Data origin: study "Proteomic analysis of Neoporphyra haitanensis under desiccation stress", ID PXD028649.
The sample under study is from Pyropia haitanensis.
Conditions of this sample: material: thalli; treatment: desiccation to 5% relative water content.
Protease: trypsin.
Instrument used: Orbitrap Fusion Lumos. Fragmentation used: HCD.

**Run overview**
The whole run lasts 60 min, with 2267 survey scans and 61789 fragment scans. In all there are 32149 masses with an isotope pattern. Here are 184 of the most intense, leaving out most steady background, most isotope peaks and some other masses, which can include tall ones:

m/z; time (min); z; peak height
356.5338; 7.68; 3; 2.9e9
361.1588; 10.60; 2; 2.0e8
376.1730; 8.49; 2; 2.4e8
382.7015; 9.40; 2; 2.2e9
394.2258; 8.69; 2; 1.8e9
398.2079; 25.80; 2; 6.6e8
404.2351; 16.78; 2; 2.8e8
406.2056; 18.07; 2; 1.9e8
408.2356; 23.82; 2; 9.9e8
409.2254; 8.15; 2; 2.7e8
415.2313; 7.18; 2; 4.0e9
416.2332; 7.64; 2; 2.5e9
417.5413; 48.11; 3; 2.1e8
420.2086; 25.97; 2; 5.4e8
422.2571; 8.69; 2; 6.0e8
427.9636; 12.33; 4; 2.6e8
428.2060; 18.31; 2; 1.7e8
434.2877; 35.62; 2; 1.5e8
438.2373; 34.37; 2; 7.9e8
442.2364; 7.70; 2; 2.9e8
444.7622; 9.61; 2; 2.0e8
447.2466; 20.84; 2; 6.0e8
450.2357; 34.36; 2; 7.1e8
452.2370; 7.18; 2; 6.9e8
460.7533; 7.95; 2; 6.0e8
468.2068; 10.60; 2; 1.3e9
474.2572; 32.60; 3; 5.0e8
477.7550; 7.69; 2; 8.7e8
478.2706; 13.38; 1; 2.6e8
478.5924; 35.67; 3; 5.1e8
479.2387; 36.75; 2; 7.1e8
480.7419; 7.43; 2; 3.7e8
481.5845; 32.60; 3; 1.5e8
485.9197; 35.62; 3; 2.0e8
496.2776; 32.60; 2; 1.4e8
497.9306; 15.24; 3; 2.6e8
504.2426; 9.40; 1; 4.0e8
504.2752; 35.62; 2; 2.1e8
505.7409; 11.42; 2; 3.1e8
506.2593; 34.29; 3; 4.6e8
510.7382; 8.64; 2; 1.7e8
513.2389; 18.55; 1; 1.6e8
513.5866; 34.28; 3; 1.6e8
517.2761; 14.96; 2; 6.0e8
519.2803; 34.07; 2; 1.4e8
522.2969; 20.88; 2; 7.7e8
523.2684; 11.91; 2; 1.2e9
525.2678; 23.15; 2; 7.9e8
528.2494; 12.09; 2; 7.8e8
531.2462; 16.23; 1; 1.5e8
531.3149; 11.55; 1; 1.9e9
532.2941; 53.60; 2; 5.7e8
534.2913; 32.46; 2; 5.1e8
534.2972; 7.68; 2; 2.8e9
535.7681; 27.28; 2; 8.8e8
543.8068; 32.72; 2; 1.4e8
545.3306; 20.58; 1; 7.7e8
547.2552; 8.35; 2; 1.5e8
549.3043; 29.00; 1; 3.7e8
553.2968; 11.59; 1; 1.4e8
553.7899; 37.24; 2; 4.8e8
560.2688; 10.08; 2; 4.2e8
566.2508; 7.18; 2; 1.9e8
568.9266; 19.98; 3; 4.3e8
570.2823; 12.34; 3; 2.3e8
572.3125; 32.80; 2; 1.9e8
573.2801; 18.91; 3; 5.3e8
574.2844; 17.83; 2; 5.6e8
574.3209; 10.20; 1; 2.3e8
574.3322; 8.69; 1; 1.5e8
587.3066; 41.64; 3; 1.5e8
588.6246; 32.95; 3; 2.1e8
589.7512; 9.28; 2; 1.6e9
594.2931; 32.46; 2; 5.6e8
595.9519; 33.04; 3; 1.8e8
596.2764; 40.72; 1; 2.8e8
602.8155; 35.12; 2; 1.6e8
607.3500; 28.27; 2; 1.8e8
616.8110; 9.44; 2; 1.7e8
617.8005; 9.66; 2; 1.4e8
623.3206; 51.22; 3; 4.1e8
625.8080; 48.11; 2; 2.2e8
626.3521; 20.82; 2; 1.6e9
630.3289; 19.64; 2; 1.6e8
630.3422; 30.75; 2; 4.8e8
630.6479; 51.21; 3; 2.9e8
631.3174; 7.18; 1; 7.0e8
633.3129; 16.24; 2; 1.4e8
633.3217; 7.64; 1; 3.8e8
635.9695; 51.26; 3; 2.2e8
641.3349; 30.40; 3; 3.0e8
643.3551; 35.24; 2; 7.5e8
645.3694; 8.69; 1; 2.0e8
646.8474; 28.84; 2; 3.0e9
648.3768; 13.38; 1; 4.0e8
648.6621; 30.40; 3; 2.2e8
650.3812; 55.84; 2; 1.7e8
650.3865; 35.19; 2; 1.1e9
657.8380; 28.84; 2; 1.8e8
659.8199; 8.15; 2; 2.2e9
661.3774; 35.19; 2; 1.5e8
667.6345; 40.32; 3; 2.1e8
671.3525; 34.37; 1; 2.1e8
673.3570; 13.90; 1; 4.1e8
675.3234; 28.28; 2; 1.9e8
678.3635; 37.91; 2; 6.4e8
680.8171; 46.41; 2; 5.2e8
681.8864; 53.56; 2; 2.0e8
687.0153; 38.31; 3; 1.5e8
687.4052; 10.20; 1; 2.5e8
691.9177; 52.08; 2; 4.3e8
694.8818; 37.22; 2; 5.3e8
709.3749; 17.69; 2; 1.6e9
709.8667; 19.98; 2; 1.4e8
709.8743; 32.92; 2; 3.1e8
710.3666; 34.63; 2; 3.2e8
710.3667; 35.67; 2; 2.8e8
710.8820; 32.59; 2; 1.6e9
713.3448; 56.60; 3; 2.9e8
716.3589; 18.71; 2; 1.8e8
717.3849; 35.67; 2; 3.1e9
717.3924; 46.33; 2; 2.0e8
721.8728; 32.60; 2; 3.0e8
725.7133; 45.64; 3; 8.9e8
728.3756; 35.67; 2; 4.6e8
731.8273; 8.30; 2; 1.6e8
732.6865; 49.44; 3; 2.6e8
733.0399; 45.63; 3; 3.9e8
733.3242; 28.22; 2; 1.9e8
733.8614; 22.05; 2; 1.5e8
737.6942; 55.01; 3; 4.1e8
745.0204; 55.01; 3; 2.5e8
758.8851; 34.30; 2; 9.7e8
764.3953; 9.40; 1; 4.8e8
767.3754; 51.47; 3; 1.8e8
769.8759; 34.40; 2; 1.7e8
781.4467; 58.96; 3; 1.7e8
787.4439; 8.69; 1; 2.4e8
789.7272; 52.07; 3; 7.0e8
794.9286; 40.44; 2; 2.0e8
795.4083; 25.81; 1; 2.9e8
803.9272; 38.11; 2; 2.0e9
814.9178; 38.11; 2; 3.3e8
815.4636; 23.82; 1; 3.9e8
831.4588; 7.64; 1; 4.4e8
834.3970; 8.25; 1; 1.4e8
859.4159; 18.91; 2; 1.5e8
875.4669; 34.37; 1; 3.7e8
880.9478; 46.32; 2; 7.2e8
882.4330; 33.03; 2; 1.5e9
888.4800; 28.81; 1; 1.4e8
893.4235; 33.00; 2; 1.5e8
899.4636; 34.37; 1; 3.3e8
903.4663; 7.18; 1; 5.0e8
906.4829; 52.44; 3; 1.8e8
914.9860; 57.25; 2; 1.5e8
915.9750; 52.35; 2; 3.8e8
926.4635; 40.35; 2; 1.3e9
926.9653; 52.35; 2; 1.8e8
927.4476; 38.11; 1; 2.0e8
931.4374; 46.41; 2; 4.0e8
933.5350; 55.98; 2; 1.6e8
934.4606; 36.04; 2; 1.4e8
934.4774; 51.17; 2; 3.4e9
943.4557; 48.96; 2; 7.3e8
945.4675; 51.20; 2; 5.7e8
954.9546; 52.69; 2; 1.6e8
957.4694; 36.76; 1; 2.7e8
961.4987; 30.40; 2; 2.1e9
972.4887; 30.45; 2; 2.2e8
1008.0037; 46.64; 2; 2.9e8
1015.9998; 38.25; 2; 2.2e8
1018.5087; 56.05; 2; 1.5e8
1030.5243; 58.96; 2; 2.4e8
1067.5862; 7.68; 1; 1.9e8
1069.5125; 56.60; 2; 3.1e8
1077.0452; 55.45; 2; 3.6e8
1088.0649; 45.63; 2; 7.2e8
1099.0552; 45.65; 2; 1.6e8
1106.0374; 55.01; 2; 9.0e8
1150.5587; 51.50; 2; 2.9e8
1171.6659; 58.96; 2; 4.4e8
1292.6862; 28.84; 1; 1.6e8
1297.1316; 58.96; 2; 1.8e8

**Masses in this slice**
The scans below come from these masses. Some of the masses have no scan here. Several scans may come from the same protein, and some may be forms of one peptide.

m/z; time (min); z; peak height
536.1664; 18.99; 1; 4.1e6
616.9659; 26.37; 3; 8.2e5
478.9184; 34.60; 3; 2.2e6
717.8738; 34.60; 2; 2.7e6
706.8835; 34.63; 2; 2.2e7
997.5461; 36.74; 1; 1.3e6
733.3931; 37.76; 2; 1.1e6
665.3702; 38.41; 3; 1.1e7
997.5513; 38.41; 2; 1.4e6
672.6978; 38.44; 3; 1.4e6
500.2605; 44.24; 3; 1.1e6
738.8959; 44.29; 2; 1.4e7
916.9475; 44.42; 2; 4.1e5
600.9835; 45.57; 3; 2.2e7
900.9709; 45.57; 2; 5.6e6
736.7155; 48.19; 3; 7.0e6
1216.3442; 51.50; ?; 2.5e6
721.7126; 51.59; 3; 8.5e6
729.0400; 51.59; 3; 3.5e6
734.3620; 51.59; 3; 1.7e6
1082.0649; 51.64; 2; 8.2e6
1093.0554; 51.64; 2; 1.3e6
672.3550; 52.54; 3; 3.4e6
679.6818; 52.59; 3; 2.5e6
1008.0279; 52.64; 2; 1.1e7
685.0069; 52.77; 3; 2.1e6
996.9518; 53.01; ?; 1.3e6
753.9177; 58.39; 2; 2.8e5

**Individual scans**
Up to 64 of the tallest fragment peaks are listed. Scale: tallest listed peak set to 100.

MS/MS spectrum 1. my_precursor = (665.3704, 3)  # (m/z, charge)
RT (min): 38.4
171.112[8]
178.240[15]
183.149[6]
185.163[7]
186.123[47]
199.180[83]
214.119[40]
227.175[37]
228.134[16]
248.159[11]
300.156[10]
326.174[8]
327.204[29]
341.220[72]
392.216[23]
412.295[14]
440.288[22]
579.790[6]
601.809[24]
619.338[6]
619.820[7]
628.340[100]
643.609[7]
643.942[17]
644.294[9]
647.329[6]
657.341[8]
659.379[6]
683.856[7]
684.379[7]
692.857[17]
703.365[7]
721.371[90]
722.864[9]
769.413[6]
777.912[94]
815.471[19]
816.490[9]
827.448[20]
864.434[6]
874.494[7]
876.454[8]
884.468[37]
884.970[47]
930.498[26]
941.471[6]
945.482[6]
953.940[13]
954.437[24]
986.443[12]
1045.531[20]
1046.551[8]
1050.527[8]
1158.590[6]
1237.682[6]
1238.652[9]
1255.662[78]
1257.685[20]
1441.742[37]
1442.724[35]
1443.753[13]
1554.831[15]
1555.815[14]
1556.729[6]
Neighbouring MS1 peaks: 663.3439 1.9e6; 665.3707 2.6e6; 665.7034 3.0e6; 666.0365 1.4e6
Rank 1: IINVIGEPIDDRGPIGSTK
Match confidence: confident
From: Uncharacterized protein (I4F81_006437, A0ACC3C0N1, Pyropia yezoensis)
Assignments: 171.112 IG internal; 186.123 NV-CO internal; 199.180 a2; 214.119 NV internal; 227.175 b2; 228.134 IN internal; 248.159 y2; 300.156 IGE internal; 326.174 PID internal; 327.204 INV internal; 341.220 b3; 392.216 y4; 412.295 a4; 440.288 b4; 619.338 y12-H2O++; 619.820 y12-NH3++; 628.340 y12++; 659.379 y7; 683.856 y13-H2O++; 692.857 y13++; 721.371 y14++; 777.912 y15++; 815.471 y8; 827.448 y16++; 884.468 y17++; 884.970 y17++ isotope; 930.498 y9; 1045.531 y10; 1158.590 y11; 1238.652 y12-NH3; 1255.662 y12; 1441.742 y14; 1554.831 y15

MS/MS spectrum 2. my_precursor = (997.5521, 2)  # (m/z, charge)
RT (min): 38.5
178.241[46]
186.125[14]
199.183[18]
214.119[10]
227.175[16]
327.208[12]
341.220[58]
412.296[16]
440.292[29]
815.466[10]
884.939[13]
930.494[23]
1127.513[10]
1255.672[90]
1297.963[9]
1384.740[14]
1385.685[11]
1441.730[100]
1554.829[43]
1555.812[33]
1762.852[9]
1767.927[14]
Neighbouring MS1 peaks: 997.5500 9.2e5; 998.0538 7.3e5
The same neutral mass as scan 1, at another charge and at about the same time. The peaks in common include that scan's b2, b3, b4, y8, y9, y12, y14 and y15.
Rank 1: IINVIGEPIDDRGPIGSTK
Match confidence: probable
From: Uncharacterized protein (I4F81_006437, A0ACC3C0N1, Pyropia yezoensis)
Assignments: 186.125 NV-CO internal; 199.183 a2; 214.119 NV internal; 227.175 b2; 341.220 b3; 412.296 a4; 440.292 b4; 815.466 y8; 930.494 y9; 1255.672 y12; 1441.730 y14; 1554.829 y15; 1767.927 y17

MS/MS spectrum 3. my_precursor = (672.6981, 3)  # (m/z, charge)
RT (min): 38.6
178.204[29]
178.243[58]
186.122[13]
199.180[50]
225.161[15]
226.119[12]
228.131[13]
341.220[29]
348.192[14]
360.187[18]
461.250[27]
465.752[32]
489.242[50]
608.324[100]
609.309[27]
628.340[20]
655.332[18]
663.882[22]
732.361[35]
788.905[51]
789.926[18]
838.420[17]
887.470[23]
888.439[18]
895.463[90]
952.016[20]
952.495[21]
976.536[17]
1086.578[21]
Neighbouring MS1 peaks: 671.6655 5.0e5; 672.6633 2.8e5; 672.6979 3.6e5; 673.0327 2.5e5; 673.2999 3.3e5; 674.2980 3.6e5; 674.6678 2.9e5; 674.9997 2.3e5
Rank 1: IINVIGEPIDDRGPIGSTK with a sodium ion in place of a proton (+21.982 Da); the site is not settled
Match confidence: possible
From: Uncharacterized protein (I4F81_006437, A0ACC3C0N1, Pyropia yezoensis), if the peptide is right
Assignments: 199.180 a2; 341.220 b3; 465.752 y9++; 628.340 y12++; 732.361 y14++; 788.905 y15++; 895.463 y17++; 952.016 y18++; 1086.578 b10

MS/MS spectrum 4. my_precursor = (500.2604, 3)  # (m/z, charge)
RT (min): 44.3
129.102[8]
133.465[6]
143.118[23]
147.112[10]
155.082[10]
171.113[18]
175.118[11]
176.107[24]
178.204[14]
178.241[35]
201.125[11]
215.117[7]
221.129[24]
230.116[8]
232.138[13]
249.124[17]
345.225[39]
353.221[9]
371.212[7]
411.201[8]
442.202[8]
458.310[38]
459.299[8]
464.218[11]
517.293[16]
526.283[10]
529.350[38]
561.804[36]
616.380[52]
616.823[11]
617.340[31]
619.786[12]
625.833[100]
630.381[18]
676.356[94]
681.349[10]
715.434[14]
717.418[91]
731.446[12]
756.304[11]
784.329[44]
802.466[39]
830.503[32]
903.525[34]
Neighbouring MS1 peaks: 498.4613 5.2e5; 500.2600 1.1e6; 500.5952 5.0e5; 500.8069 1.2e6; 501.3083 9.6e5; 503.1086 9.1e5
Rank 1: FTQANAEVSALLGR with a sodium ion in place of a proton (+21.982 Da); the site is not settled
Match confidence: probable
From: Uncharacterized protein (I4F81_006437, A0ACC3C0N1, Pyropia yezoensis)
Assignments: 143.118 LG-CO internal; 171.113 LG internal; 175.118 y1; 215.117 y2-NH3; 221.129 a2; 230.116 TQ internal; 232.138 y2; 249.124 b2; 345.225 y3; 458.310 y4; 526.283 y10++; 529.350 y5; 561.804 y11++; 616.380 y6; 616.823 y12-H2O++; 625.833 y12++; 676.356 y13++; 715.434 y7; 784.329 b7

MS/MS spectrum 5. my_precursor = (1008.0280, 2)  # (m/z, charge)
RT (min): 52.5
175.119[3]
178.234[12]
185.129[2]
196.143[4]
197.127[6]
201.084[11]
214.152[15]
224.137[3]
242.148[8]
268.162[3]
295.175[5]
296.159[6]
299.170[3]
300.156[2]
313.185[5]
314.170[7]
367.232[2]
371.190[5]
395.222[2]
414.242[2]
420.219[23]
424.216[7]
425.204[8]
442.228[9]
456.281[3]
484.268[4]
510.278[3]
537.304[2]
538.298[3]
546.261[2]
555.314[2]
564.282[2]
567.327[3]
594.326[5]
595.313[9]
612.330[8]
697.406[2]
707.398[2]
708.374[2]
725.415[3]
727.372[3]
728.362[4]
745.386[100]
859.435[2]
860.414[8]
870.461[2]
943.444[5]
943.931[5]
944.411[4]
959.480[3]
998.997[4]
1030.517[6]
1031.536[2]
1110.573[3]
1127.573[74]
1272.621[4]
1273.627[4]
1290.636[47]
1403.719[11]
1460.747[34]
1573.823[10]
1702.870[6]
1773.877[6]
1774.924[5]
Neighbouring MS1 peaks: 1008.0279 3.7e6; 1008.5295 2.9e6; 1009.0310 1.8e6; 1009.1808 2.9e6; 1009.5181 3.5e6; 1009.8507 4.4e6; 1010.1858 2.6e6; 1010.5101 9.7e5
Rank 1: QIAELGIYPAVDPLDSASR
Match confidence: confident
From: Uncharacterized protein (I4F81_006437, A0ACC3C0N1, Pyropia yezoensis)
Assignments: 175.119 y1; 185.129 IA internal; 214.152 a2; 224.137 b2-H2O; 242.148 b2; 295.175 b3-H2O; 296.159 b3-NH3; 300.156 ELG internal; 313.185 b3; 314.170 IAE internal; 371.190 AELG internal; 420.219 y4; 424.216 b4-H2O; 425.204 b4-NH3; 442.228 b4; 537.304 b5-H2O; 555.314 b5; 564.282 y11++; 594.326 b6-H2O; 595.313 b6-NH3; 612.330 b6; 707.398 b7-H2O; 725.415 b7; 727.372 y7-H2O; 728.362 y7-NH3; 745.386 y7; 860.414 y8; 870.461 b8-H2O; 959.480 y9; 1030.517 y10; 1127.573 y11; 1272.621 y12-H2O; 1273.627 y12-NH3; 1290.636 y12; 1403.719 y13; 1460.747 y14; 1573.823 y15; 1702.870 y16; 1773.877 y17

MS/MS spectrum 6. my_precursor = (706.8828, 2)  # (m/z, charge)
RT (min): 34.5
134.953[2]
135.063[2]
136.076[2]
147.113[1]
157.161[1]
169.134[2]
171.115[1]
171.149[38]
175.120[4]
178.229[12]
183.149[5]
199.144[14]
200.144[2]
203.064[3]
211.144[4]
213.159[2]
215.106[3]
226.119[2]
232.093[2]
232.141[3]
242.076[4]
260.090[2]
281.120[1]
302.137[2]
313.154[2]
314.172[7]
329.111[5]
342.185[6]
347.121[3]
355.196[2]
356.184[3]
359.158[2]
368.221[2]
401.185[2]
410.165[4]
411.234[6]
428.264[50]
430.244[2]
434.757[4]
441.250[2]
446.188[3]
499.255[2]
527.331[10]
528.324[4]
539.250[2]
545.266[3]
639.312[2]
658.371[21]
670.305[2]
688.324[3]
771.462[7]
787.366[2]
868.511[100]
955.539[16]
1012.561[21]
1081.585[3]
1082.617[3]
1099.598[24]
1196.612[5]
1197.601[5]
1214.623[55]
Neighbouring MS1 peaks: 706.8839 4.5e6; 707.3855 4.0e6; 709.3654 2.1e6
Rank 1: VVDSGSPIMVPVGR
Match confidence: confident
From: Uncharacterized protein (I4F81_006437, A0ACC3C0N1, Pyropia yezoensis)
Assignments: 171.149 a2; 175.120 y1; 183.149 PI-CO internal; 199.144 b2; 203.064 DS internal; 211.144 PI internal; 232.093 SGS internal; 232.141 y2; 242.076 DSG-H2O internal; 260.090 DSG internal; 302.137 VDS internal; 314.172 b3; 342.185 PIM internal; 347.121 DSGS internal; 355.196 GSPI internal; 359.158 VDSG internal; 411.234 y4-NH3; 428.264 y4; 434.757 y8++; 527.331 y5; 658.371 y6; 771.462 y7; 868.511 y8; 955.539 y9; 1012.561 y10; 1081.585 y11-H2O; 1099.598 y11; 1196.612 y12-H2O; 1197.601 y12-NH3; 1214.623 y12

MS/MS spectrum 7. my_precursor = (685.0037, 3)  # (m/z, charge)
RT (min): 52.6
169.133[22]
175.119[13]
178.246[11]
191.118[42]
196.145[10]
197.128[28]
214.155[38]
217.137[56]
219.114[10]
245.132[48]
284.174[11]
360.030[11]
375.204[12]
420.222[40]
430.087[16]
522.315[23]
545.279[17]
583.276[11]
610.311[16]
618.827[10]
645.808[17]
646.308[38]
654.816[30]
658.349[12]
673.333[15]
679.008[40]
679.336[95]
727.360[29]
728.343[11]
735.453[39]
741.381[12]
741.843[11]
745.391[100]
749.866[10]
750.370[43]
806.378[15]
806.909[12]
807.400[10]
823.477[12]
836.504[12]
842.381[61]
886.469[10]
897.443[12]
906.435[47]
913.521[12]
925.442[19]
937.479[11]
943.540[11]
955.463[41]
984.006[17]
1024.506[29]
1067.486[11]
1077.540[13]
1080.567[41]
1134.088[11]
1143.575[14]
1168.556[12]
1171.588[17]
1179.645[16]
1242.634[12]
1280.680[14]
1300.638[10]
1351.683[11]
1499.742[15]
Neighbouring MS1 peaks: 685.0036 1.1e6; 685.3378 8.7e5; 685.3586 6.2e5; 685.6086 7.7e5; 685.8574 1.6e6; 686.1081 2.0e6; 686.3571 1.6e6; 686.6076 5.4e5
Rank 1: unidentified

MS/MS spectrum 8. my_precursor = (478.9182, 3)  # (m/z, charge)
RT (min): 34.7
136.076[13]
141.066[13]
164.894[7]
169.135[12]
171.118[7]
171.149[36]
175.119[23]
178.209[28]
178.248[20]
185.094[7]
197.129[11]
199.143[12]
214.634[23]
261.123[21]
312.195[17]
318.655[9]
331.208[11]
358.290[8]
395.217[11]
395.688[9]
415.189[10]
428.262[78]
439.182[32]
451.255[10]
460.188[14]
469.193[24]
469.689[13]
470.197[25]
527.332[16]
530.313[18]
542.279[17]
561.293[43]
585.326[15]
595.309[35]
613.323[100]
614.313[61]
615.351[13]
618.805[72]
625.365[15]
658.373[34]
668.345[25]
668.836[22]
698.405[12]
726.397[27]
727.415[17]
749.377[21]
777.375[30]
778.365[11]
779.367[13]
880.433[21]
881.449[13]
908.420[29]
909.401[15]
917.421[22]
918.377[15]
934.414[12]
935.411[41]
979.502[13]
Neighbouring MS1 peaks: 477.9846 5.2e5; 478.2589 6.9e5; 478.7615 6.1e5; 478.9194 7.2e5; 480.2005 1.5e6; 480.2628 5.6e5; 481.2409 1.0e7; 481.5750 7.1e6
Against scan 6, this peptide measures about 21.98 Da heavier. The peaks in common include that scan's b2, y1, y4, y5 and y6.
Rank 1: VVDSGSPIMVPVGR, carrying a sodium ion in place of a proton (+21.982 Da) at an undetermined site
Match confidence: probable
From: Uncharacterized protein (I4F81_006437, A0ACC3C0N1, Pyropia yezoensis)
Assignments: 171.149 a2; 175.119 y1; 199.143 b2; 214.634 y4++; 331.208 y3; 428.262 y4; 527.332 y5; 618.805 y12++; 658.373 y6; 668.345 y13++; 749.377 a8; 777.375 b8; 908.420 b9

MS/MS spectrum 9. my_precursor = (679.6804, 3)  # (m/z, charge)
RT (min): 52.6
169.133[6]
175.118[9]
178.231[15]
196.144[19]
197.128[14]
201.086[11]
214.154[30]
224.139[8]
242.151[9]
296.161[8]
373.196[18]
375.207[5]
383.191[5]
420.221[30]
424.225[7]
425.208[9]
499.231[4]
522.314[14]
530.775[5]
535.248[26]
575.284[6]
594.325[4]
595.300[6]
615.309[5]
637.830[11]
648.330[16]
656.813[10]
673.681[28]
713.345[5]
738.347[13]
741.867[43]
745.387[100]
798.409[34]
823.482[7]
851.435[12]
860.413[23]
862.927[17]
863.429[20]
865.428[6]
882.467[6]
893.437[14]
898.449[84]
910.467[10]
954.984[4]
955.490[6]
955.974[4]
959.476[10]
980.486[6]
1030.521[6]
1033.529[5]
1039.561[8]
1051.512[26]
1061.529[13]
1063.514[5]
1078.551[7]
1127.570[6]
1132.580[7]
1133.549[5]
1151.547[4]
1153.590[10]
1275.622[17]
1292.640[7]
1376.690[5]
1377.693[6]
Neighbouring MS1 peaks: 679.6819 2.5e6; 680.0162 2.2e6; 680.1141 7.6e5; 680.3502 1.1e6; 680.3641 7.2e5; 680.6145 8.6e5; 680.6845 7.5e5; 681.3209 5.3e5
Rank 1: no confident match

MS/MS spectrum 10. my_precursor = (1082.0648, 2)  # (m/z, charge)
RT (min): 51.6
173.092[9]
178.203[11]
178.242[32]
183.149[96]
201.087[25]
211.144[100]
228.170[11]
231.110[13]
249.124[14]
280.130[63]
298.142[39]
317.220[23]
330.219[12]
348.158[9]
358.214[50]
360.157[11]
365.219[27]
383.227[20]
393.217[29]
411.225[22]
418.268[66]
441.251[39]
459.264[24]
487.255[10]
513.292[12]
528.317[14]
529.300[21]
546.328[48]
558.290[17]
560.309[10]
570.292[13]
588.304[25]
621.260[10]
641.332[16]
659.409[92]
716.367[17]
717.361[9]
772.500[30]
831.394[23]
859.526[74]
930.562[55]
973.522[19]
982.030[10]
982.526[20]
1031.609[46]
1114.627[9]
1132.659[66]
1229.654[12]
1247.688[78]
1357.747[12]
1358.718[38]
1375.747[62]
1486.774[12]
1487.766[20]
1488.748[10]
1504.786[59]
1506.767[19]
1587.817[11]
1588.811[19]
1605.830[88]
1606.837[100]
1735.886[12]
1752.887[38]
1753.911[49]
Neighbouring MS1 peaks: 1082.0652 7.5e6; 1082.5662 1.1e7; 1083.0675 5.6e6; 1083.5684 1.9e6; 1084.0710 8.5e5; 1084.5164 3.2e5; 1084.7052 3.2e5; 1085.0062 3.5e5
Rank 1: EAPLFTEQDTTASILQTGIK
Match confidence: confident
From: Uncharacterized protein (I4F81_006437, A0ACC3C0N1, Pyropia yezoensis)
Assignments: 173.092 a2; 183.149 PL-CO internal; 201.087 b2; 211.144 PL internal; 249.124 FT internal; 280.130 b3-H2O; 298.142 b3; 317.220 y3; 358.214 PLF internal; 383.227 a4; 393.217 b4-H2O; 411.225 b4; 418.268 y4; 459.264 PLFT internal; 528.317 y5-H2O; 529.300 y5-NH3; 546.328 y5; 558.290 b5; 588.304 PLFTE internal; 641.332 b6-H2O; 659.409 y6; 716.367 PLFTEQ internal; 772.500 y7; 859.526 y8; 930.562 y9; 973.522 y18-NH3++; 982.030 y18++; 982.526 y18++ isotope; 1031.609 y10; 1132.659 y11; 1247.688 y12; 1357.747 y13-H2O; 1358.718 y13-NH3; 1375.747 y13; 1486.774 y14-H2O; 1487.766 y14-NH3; 1504.786 y14; 1587.817 y15-H2O; 1588.811 y15-NH3; 1605.830 y15; 1606.837 y15 isotope; 1735.886 y16-NH3; 1752.887 y16

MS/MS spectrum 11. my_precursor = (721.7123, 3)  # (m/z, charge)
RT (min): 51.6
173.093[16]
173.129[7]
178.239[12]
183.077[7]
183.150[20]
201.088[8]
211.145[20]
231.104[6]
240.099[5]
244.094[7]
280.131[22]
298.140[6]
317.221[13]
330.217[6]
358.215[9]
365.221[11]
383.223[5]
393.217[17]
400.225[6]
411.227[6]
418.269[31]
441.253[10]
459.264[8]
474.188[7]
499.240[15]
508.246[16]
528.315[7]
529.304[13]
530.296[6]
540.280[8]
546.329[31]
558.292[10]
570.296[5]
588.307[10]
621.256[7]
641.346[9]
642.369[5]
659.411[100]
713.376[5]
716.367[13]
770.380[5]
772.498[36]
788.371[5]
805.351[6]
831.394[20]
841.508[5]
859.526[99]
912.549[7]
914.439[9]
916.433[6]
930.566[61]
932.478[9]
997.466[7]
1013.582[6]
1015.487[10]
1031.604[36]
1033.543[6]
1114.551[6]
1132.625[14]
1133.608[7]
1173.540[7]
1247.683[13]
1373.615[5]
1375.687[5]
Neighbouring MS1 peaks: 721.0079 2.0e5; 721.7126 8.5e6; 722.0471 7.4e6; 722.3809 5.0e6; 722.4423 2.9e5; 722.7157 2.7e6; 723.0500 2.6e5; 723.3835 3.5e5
Same neutral mass as scan 10, in a different charge state and at about the same time. The peaks in common include scan 10's y4, y5, y6, y7, y8, y9, y10 and y12.
Rank 1: EAPLFTEQDTTASILQTGIK
Match confidence: confident
From: Uncharacterized protein (I4F81_006437, A0ACC3C0N1, Pyropia yezoensis)
Assignments: 173.093 a2; 183.077 b2-H2O; 183.150 PL-CO internal; 201.088 b2; 211.145 PL internal; 244.094 QD internal; 280.131 b3-H2O; 298.140 b3; 317.221 y3; 358.215 PLF internal; 393.217 b4-H2O; 411.227 b4; 418.269 y4; 459.264 PLFT internal; 474.188 TEQD internal; 528.315 y5-H2O; 529.304 y5-NH3; 530.296 a5; 540.280 b5-H2O; 546.329 y5; 558.292 b5; 588.307 PLFTE internal; 642.369 y6-NH3; 659.411 y6; 716.367 PLFTEQ internal; 770.380 b7-H2O; 772.498 y7; 788.371 b7; 841.508 y8-H2O; 859.526 y8; 912.549 y9-H2O; 916.433 b8; 930.566 y9; 1013.582 y10-H2O; 1031.604 y10; 1247.683 y12; 1373.615 b13-H2O

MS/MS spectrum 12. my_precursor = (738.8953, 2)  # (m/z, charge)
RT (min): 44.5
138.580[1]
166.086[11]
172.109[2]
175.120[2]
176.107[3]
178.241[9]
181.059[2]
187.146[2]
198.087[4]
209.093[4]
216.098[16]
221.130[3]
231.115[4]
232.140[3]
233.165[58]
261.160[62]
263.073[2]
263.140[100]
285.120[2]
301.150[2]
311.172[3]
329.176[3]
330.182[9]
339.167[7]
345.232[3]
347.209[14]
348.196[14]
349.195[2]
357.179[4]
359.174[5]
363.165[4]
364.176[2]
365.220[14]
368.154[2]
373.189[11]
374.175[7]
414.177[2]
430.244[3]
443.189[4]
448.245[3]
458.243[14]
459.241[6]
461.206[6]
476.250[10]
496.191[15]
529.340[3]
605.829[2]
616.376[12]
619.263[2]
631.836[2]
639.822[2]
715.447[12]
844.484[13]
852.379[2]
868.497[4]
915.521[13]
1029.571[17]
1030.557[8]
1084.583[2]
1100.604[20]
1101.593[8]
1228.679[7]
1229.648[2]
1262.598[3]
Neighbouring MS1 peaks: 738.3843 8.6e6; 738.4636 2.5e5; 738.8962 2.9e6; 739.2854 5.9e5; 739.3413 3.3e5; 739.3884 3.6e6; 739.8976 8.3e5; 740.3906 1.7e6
Relative to scan 4, this peptide measures about 21.98 Da lighter. Shared peaks include scan 4's y1, y2, y5, y6 and y7.
Rank 1: FTQANAEVSALLGR
Match confidence: confident
From: Uncharacterized protein (I4F81_006437, A0ACC3C0N1, Pyropia yezoensis)
Assignments: 175.120 y1; 221.130 a2; 231.115 b2-H2O; 232.140 y2; 359.174 b3-H2O; 529.340 y5; 605.829 y12-H2O++; 616.376 y6; 715.447 y7; 844.484 y8; 915.521 y9; 1029.571 y10; 1100.604 y11; 1228.679 y12

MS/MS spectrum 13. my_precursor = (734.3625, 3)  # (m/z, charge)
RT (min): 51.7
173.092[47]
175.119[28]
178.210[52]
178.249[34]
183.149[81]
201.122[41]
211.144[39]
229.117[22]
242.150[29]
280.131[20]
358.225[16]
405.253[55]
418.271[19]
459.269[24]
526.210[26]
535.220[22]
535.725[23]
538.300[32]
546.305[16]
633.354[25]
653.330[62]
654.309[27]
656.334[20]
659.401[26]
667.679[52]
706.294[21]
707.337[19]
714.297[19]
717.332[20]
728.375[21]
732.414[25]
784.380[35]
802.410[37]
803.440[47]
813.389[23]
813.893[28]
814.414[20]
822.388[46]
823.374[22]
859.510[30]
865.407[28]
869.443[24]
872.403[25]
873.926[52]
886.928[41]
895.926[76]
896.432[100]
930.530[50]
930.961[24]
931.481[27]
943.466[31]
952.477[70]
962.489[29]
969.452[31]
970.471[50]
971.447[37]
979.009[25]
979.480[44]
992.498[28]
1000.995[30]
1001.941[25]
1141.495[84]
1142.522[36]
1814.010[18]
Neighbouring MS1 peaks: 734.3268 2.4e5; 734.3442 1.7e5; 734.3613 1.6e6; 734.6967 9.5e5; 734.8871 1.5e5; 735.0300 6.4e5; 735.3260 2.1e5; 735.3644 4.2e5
Rank 1: EAPLFTEQDTTASILQTGIK plus a calcium ion in place of two protons (+37.947 Da), site not determined
Match confidence: possible
From: Uncharacterized protein (I4F81_006437, A0ACC3C0N1, Pyropia yezoensis), if the peptide is right
Assignments: 173.092 a2; 201.122 y4-NH3++; 280.131 b3-H2O; 418.271 y4; 659.401 y6; 707.337 y13++; 813.389 y15-H2O++; 813.893 y15-NH3++; 822.388 y15++; 859.510 y8; 886.928 y16-H2O++; 895.926 y16++; 896.432 y16++ isotope; 943.466 y17-H2O++; 952.477 y17++; 992.498 y18-NH3++; 1000.995 y18++

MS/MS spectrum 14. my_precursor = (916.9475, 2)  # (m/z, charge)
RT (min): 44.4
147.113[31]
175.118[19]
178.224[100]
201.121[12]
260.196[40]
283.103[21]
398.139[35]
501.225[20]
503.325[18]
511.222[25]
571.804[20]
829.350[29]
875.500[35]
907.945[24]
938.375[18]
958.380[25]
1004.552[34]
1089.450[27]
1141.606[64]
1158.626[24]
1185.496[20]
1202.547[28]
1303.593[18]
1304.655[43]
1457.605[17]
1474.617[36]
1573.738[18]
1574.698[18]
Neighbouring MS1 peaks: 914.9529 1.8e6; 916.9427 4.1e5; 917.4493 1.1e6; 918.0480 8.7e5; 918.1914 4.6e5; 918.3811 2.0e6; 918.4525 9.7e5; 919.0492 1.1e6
Rank 1: EGNDLYHEMIQSGVIK
Match confidence: confident
From: Uncharacterized protein (I4F81_006437, A0ACC3C0N1, Pyropia yezoensis)
Assignments: 147.113 y1; 260.196 y2; 283.103 b3-H2O; 503.325 y5; 511.222 b5-H2O; 829.350 b7; 875.500 y8; 907.945 precursor-H2O++; 958.380 b8; 1004.552 y9; 1089.450 b9; 1141.606 y10; 1185.496 b10-NH3; 1304.655 y11; 1457.605 b13-NH3; 1474.617 b13

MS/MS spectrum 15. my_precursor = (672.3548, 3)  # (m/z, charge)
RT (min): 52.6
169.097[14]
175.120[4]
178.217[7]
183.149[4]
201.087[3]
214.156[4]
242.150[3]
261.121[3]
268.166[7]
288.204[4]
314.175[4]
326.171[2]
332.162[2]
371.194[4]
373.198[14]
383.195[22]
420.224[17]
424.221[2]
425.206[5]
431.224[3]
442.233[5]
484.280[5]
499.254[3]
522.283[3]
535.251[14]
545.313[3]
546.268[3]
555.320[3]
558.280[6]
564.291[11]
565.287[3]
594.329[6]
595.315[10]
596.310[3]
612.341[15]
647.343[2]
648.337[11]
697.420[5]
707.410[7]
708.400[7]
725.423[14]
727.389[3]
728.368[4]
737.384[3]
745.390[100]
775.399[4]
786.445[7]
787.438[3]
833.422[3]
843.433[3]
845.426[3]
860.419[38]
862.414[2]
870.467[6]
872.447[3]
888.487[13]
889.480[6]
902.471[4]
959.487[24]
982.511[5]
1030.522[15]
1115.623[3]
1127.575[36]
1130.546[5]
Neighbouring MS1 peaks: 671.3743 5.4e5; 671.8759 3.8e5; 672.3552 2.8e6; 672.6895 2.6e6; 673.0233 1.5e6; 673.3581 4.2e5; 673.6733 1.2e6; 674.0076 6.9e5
The same neutral mass as scan 5, at another charge and at about the same time. Recurring here: that scan's y1, y4, y7, y8, y9, y10, y11 and y11++.
Rank 1: QIAELGIYPAVDPLDSASR
Match confidence: confident
From: Uncharacterized protein (I4F81_006437, A0ACC3C0N1, Pyropia yezoensis)
Assignments: 169.097 PA internal; 175.120 y1; 201.087 AE internal; 214.156 a2; 242.150 b2; 268.166 PAV internal; 314.175 IAE internal; 326.171 DPL internal; 332.162 YPA internal; 371.194 AELG internal; 373.198 y7++; 383.195 PAVD internal; 420.224 y4; 424.221 b4-H2O; 425.206 b4-NH3; 442.233 b4; 535.251 y5; 555.320 b5; 564.291 y11++; 594.329 b6-H2O; 595.315 b6-NH3; 612.341 b6; 648.337 y6; 707.410 b7-H2O; 708.400 b7-NH3; 725.423 b7; 728.368 y7-NH3; 745.390 y7; 843.433 y16-NH3++; 860.419 y8; 870.467 b8-H2O; 888.487 b8; 959.487 y9; 1030.522 y10; 1127.575 y11

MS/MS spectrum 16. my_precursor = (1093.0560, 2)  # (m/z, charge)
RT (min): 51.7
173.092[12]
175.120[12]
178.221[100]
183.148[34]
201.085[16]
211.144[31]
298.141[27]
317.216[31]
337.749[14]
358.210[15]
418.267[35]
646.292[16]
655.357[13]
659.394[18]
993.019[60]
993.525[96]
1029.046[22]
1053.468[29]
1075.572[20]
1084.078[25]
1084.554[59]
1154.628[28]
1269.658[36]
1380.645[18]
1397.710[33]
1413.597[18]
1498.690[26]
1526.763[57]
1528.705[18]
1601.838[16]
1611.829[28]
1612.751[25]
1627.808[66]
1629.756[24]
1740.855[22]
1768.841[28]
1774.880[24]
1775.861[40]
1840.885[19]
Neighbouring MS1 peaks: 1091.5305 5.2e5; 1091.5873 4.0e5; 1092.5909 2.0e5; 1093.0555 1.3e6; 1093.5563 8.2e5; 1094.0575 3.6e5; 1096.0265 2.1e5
Against scan 11, this peptide measures about 21.98 Da heavier. The peaks in common include that scan's b2, b3, y3 and y4. Shifted by that mass: that scan's y12 to 1269.658.
Rank 1: EAPLFTEQDTTASILQTGIK with a sodium ion in place of a proton (+21.982 Da) (unlocalised)
Match confidence: probable
From: Uncharacterized protein (I4F81_006437, A0ACC3C0N1, Pyropia yezoensis)
Assignments: 173.092 a2; 183.148 PL-CO internal; 201.085 b2; 211.144 PL internal; 298.141 b3; 317.216 y3; 358.210 PLF internal; 418.267 y4; 993.019 y18++; 993.525 y18++ isotope; 1053.468 b9; 1084.554 precursor-NH3++; 1269.658 y12; 1397.710 y13; 1413.597 b13; 1526.763 y14; 1627.808 y15; 1774.880 y16

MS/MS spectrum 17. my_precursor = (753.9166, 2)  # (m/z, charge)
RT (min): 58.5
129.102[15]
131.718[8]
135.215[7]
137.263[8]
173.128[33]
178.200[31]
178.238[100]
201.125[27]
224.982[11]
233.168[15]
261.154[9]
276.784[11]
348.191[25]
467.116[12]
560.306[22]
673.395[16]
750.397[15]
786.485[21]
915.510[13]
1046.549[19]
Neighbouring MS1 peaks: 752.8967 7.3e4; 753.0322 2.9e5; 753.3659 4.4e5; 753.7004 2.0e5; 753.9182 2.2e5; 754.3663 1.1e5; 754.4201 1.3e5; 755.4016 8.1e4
Rank 1: TVFIMELINN[Deamidated]IAK
Match confidence: possible
Not ruled out: TVFIMELIN[Deamidated]NIAK (possible)
From: Uncharacterized protein (I4F81_006437, A0ACC3C0N1, Pyropia yezoensis)
Assignments (first sequence): 129.102 y1-H2O; 173.128 a2; 201.125 b2; 348.191 b3; 560.306 y5; 673.395 y6; 786.485 y7; 915.510 y8; 1046.549 y9

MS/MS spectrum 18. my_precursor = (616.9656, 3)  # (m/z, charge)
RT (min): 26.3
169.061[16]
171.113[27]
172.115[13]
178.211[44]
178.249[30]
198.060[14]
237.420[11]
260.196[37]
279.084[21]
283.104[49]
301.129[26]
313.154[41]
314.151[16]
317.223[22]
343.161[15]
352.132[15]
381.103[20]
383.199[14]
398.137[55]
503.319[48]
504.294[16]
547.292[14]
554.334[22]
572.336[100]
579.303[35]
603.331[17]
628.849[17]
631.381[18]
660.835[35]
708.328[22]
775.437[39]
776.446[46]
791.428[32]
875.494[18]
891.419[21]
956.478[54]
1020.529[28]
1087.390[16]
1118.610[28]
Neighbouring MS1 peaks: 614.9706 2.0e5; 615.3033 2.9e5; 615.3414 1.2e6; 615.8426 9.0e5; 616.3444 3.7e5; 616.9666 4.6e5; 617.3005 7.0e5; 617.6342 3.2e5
Against scan 14, the neutral mass is about 15.99 Da heavier. The peaks in common include scan 14's y2 and y5. Shifted by that mass: scan 14's y9 to 1020.529.
Rank 1: EGNDLYHEM[Oxidation]IQSGVIK
Match confidence: probable
From: Uncharacterized protein (I4F81_006437, A0ACC3C0N1, Pyropia yezoensis)
Assignments: 169.061 b2-H2O; 260.196 y2; 283.104 b3-H2O; 343.161 NDL internal; 398.137 b4-H2O; 503.319 y5; 579.303 y10++; 631.381 y6; 660.835 y11++; 1020.529 y9

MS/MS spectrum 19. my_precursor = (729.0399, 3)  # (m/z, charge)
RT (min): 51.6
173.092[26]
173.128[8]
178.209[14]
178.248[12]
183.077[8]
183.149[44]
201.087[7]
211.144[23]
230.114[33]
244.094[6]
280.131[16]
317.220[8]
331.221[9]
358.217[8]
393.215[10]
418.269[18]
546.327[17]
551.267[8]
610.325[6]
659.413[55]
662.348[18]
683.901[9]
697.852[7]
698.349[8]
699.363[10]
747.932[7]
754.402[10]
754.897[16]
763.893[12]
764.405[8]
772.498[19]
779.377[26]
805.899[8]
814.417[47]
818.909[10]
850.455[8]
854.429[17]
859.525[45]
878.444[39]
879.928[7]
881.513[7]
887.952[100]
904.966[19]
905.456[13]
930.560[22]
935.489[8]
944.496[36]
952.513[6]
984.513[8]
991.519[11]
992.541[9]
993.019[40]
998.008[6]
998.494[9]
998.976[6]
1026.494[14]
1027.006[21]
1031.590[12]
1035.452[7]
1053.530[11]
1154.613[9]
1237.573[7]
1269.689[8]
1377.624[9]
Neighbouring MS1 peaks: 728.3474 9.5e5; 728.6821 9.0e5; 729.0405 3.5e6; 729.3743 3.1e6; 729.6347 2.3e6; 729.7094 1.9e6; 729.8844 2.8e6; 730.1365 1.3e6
The same neutral mass as scan 16, in a different charge state and at about the same time. Recurring here: scan 16's b2, y3, y4 and y18++.
Rank 1: EAPLFTEQDTTASILQTGIK with a sodium ion in place of a proton (+21.982 Da) (unlocalised)
Match confidence: probable
From: Uncharacterized protein (I4F81_006437, A0ACC3C0N1, Pyropia yezoensis)
Assignments: 173.092 a2; 183.077 b2-H2O; 183.149 PL-CO internal; 201.087 b2; 211.144 PL internal; 230.114 QT internal; 280.131 b3-H2O; 317.220 y3; 358.217 PLF internal; 393.215 b4-H2O; 418.269 y4; 546.327 y5; 659.413 y6; 662.348 y18+++; 699.363 y13++; 763.893 y14++; 772.498 y7; 805.899 y15-NH3++; 814.417 y15++; 859.525 y8; 887.952 y16++; 930.560 y9; 935.489 y17-H2O++; 944.496 y17++; 984.513 y18-NH3++; 993.019 y18++; 1035.452 b9-H2O

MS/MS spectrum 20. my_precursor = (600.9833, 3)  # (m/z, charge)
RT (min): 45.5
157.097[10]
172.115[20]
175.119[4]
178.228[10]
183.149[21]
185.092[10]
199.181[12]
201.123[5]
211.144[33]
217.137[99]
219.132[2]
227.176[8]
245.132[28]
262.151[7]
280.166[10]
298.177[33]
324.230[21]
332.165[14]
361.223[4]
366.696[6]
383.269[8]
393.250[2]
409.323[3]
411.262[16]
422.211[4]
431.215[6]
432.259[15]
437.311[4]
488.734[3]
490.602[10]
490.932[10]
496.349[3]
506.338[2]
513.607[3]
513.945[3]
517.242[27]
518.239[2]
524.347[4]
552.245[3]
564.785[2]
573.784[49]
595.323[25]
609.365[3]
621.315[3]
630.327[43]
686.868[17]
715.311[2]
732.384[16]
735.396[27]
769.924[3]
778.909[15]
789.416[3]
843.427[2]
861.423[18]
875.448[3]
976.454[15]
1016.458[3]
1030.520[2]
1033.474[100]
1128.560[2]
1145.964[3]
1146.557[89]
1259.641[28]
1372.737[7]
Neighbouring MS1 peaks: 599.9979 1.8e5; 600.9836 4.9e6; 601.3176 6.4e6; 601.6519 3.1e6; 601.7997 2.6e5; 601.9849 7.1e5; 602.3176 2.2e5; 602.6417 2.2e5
Rank 1: MLSPLILGDEHYAVSR
Match confidence: confident
From: Uncharacterized protein (I4F81_006437, A0ACC3C0N1, Pyropia yezoensis)
Assignments: 157.097 SP-CO internal; 175.119 y1; 183.149 PL-CO internal; 185.092 SP internal; 199.181 LI-CO internal; 201.123 LS internal; 211.144 PL internal; 217.137 a2; 227.176 LI internal; 245.132 b2; 262.151 y2; 280.166 LSP-H2O internal; 298.177 LSP internal; 324.230 PLI internal; 332.165 b3; 361.223 y3; 366.696 y6++; 411.262 LSPL internal; 422.211 y7-H2O++; 431.215 y7++; 432.259 y4; 437.311 PLIL internal; 488.734 y8++; 490.602 y13+++; 490.932 y13+++ isotope; 517.242 y9++; 564.785 y10-H2O++; 573.784 y10++; 595.323 y5; 609.365 PLILGD internal; 621.315 y11-H2O++; 630.327 y11++; 686.868 y12++; 732.384 y6; 735.396 y13++; 778.909 y14++; 843.427 y7-H2O; 861.423 y7; 976.454 y8; 1016.458 y9-NH3; 1033.474 y9; 1128.560 y10-H2O; 1146.557 y10; 1259.641 y11; 1372.737 y12

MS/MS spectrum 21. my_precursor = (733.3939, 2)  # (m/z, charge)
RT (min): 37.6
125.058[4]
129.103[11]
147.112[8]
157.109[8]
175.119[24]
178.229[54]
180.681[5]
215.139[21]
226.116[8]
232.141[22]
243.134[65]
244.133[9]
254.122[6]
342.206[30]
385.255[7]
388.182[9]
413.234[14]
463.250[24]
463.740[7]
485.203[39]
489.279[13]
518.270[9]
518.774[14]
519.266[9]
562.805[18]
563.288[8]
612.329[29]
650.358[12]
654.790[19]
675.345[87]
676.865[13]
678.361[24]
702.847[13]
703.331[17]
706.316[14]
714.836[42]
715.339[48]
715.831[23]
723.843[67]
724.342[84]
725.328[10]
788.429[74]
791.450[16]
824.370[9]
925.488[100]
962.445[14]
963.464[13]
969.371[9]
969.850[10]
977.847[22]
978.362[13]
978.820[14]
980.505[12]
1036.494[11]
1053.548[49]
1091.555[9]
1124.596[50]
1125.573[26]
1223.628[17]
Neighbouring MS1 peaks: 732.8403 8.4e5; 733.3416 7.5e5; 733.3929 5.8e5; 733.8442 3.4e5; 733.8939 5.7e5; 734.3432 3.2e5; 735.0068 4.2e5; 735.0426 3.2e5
Rank 1: LEVAQHLGENTVR
Match confidence: confident
From: Uncharacterized protein (I4F81_006437, A0ACC3C0N1, Pyropia yezoensis)
Assignments: 157.109 y1-H2O; 175.119 y1; 215.139 a2; 243.134 b2; 342.206 b3; 413.234 b4; 463.250 y8++; 489.279 y4; 518.270 y9-H2O++; 562.805 y10++; 612.329 y11++; 675.345 y6; 678.361 b6; 788.429 y7; 791.450 b7; 925.488 y8; 1053.548 y9; 1091.555 b10; 1124.596 y10; 1223.628 y11

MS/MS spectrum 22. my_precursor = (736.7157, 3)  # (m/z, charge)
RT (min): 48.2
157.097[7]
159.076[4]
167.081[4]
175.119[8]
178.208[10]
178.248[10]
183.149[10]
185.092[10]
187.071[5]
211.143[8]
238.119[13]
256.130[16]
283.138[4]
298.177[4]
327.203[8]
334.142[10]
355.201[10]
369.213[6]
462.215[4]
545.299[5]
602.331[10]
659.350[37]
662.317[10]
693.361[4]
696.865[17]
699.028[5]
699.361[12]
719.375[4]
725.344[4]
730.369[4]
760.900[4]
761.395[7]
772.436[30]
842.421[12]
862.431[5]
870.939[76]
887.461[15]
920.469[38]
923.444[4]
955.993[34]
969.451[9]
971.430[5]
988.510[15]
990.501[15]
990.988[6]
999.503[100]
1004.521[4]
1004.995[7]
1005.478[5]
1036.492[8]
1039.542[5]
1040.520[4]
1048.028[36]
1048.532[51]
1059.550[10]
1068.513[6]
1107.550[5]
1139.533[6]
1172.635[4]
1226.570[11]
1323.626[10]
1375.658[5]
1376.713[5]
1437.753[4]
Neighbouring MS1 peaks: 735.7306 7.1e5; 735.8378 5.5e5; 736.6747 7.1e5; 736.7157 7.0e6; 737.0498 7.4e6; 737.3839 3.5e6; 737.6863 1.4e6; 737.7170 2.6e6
Rank 1: none found

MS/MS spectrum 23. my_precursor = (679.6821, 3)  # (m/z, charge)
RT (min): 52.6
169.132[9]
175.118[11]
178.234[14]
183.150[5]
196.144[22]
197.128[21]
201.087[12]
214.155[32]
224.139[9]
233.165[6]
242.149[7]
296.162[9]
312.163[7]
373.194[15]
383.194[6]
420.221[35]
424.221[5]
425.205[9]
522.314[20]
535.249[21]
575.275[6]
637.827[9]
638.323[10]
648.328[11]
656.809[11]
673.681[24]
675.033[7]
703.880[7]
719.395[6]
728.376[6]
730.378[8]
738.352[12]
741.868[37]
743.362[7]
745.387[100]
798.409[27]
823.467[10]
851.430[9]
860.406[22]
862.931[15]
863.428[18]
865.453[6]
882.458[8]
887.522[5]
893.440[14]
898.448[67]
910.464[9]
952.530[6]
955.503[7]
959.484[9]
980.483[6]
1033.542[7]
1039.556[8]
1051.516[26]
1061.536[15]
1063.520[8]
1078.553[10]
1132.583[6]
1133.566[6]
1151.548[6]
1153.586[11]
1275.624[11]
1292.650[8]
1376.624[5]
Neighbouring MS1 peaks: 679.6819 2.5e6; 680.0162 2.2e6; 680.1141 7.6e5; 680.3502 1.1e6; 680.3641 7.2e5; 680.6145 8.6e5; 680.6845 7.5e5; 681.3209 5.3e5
Rank 1: unassigned

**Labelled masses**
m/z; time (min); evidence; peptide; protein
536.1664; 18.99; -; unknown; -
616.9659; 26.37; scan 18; EGNDLYHEM[Oxidation]IQSGVIK; Uncharacterized protein (A0ACC3C0N1)
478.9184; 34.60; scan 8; VVDSGSPIMVPVGR plus a sodium ion in place of a proton (+21.982 Da), site not determined; Uncharacterized protein (A0ACC3C0N1)
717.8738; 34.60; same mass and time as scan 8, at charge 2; VVDSGSPIMVPVGR and a sodium ion in place of a proton (+21.982 Da), position not fixed by the fragments; Uncharacterized protein (A0ACC3C0N1)
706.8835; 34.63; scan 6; VVDSGSPIMVPVGR; Uncharacterized protein (A0ACC3C0N1)
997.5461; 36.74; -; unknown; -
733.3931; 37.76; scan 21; LEVAQHLGENTVR; Uncharacterized protein (A0ACC3C0N1)
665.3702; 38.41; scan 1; IINVIGEPIDDRGPIGSTK; Uncharacterized protein (A0ACC3C0N1)
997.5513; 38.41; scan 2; IINVIGEPIDDRGPIGSTK; Uncharacterized protein (A0ACC3C0N1)
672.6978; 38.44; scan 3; IINVIGEPIDDRGPIGSTK and a sodium ion in place of a proton (+21.982 Da), position not fixed by the fragments (only a guess); Uncharacterized protein (A0ACC3C0N1), if the peptide is right
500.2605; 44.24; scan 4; FTQANAEVSALLGR and a sodium ion in place of a proton (+21.982 Da), position not fixed by the fragments; Uncharacterized protein (A0ACC3C0N1)
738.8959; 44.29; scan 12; FTQANAEVSALLGR; Uncharacterized protein (A0ACC3C0N1)
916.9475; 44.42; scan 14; EGNDLYHEMIQSGVIK; Uncharacterized protein (A0ACC3C0N1)
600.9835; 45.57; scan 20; MLSPLILGDEHYAVSR; Uncharacterized protein (A0ACC3C0N1)
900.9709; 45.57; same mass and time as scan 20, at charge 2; MLSPLILGDEHYAVSR; Uncharacterized protein (A0ACC3C0N1)
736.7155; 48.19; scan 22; unknown; -
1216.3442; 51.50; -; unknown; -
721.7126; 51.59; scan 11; EAPLFTEQDTTASILQTGIK; Uncharacterized protein (A0ACC3C0N1)
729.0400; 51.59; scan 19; EAPLFTEQDTTASILQTGIK, carrying a sodium ion in place of a proton (+21.982 Da) at an undetermined site; Uncharacterized protein (A0ACC3C0N1)
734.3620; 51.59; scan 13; EAPLFTEQDTTASILQTGIK + a calcium ion in place of two protons (+37.947 Da) (site open) (only a guess); Uncharacterized protein (A0ACC3C0N1), if the peptide is right
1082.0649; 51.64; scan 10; EAPLFTEQDTTASILQTGIK; Uncharacterized protein (A0ACC3C0N1)
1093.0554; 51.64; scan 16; EAPLFTEQDTTASILQTGIK with a sodium ion in place of a proton (+21.982 Da); the site is not settled; Uncharacterized protein (A0ACC3C0N1)
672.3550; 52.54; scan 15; QIAELGIYPAVDPLDSASR; Uncharacterized protein (A0ACC3C0N1)
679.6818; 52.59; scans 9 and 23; unknown; -
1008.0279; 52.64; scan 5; QIAELGIYPAVDPLDSASR; Uncharacterized protein (A0ACC3C0N1)
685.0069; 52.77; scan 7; unknown; -
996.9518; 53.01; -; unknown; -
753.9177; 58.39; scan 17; TVFIMELINN[Deamidated]IAK (site uncertain); Uncharacterized protein (A0ACC3C0N1)

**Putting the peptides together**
- Scans 1, 2, 4, 5, 6, 8, 10, 11, 12, 14, 15, 16, 17, 18, 19, 20 and 21: 9 peptides of Uncharacterized protein (I4F81_006437, A0ACC3C0N1, Pyropia yezoensis). These scans cover residues 130-142, 158-171, 177-195, 202-221, 246-258, 275-290, 344-357 and 421-455 of its 564 residues. Scans 3 and 13 may belong here too.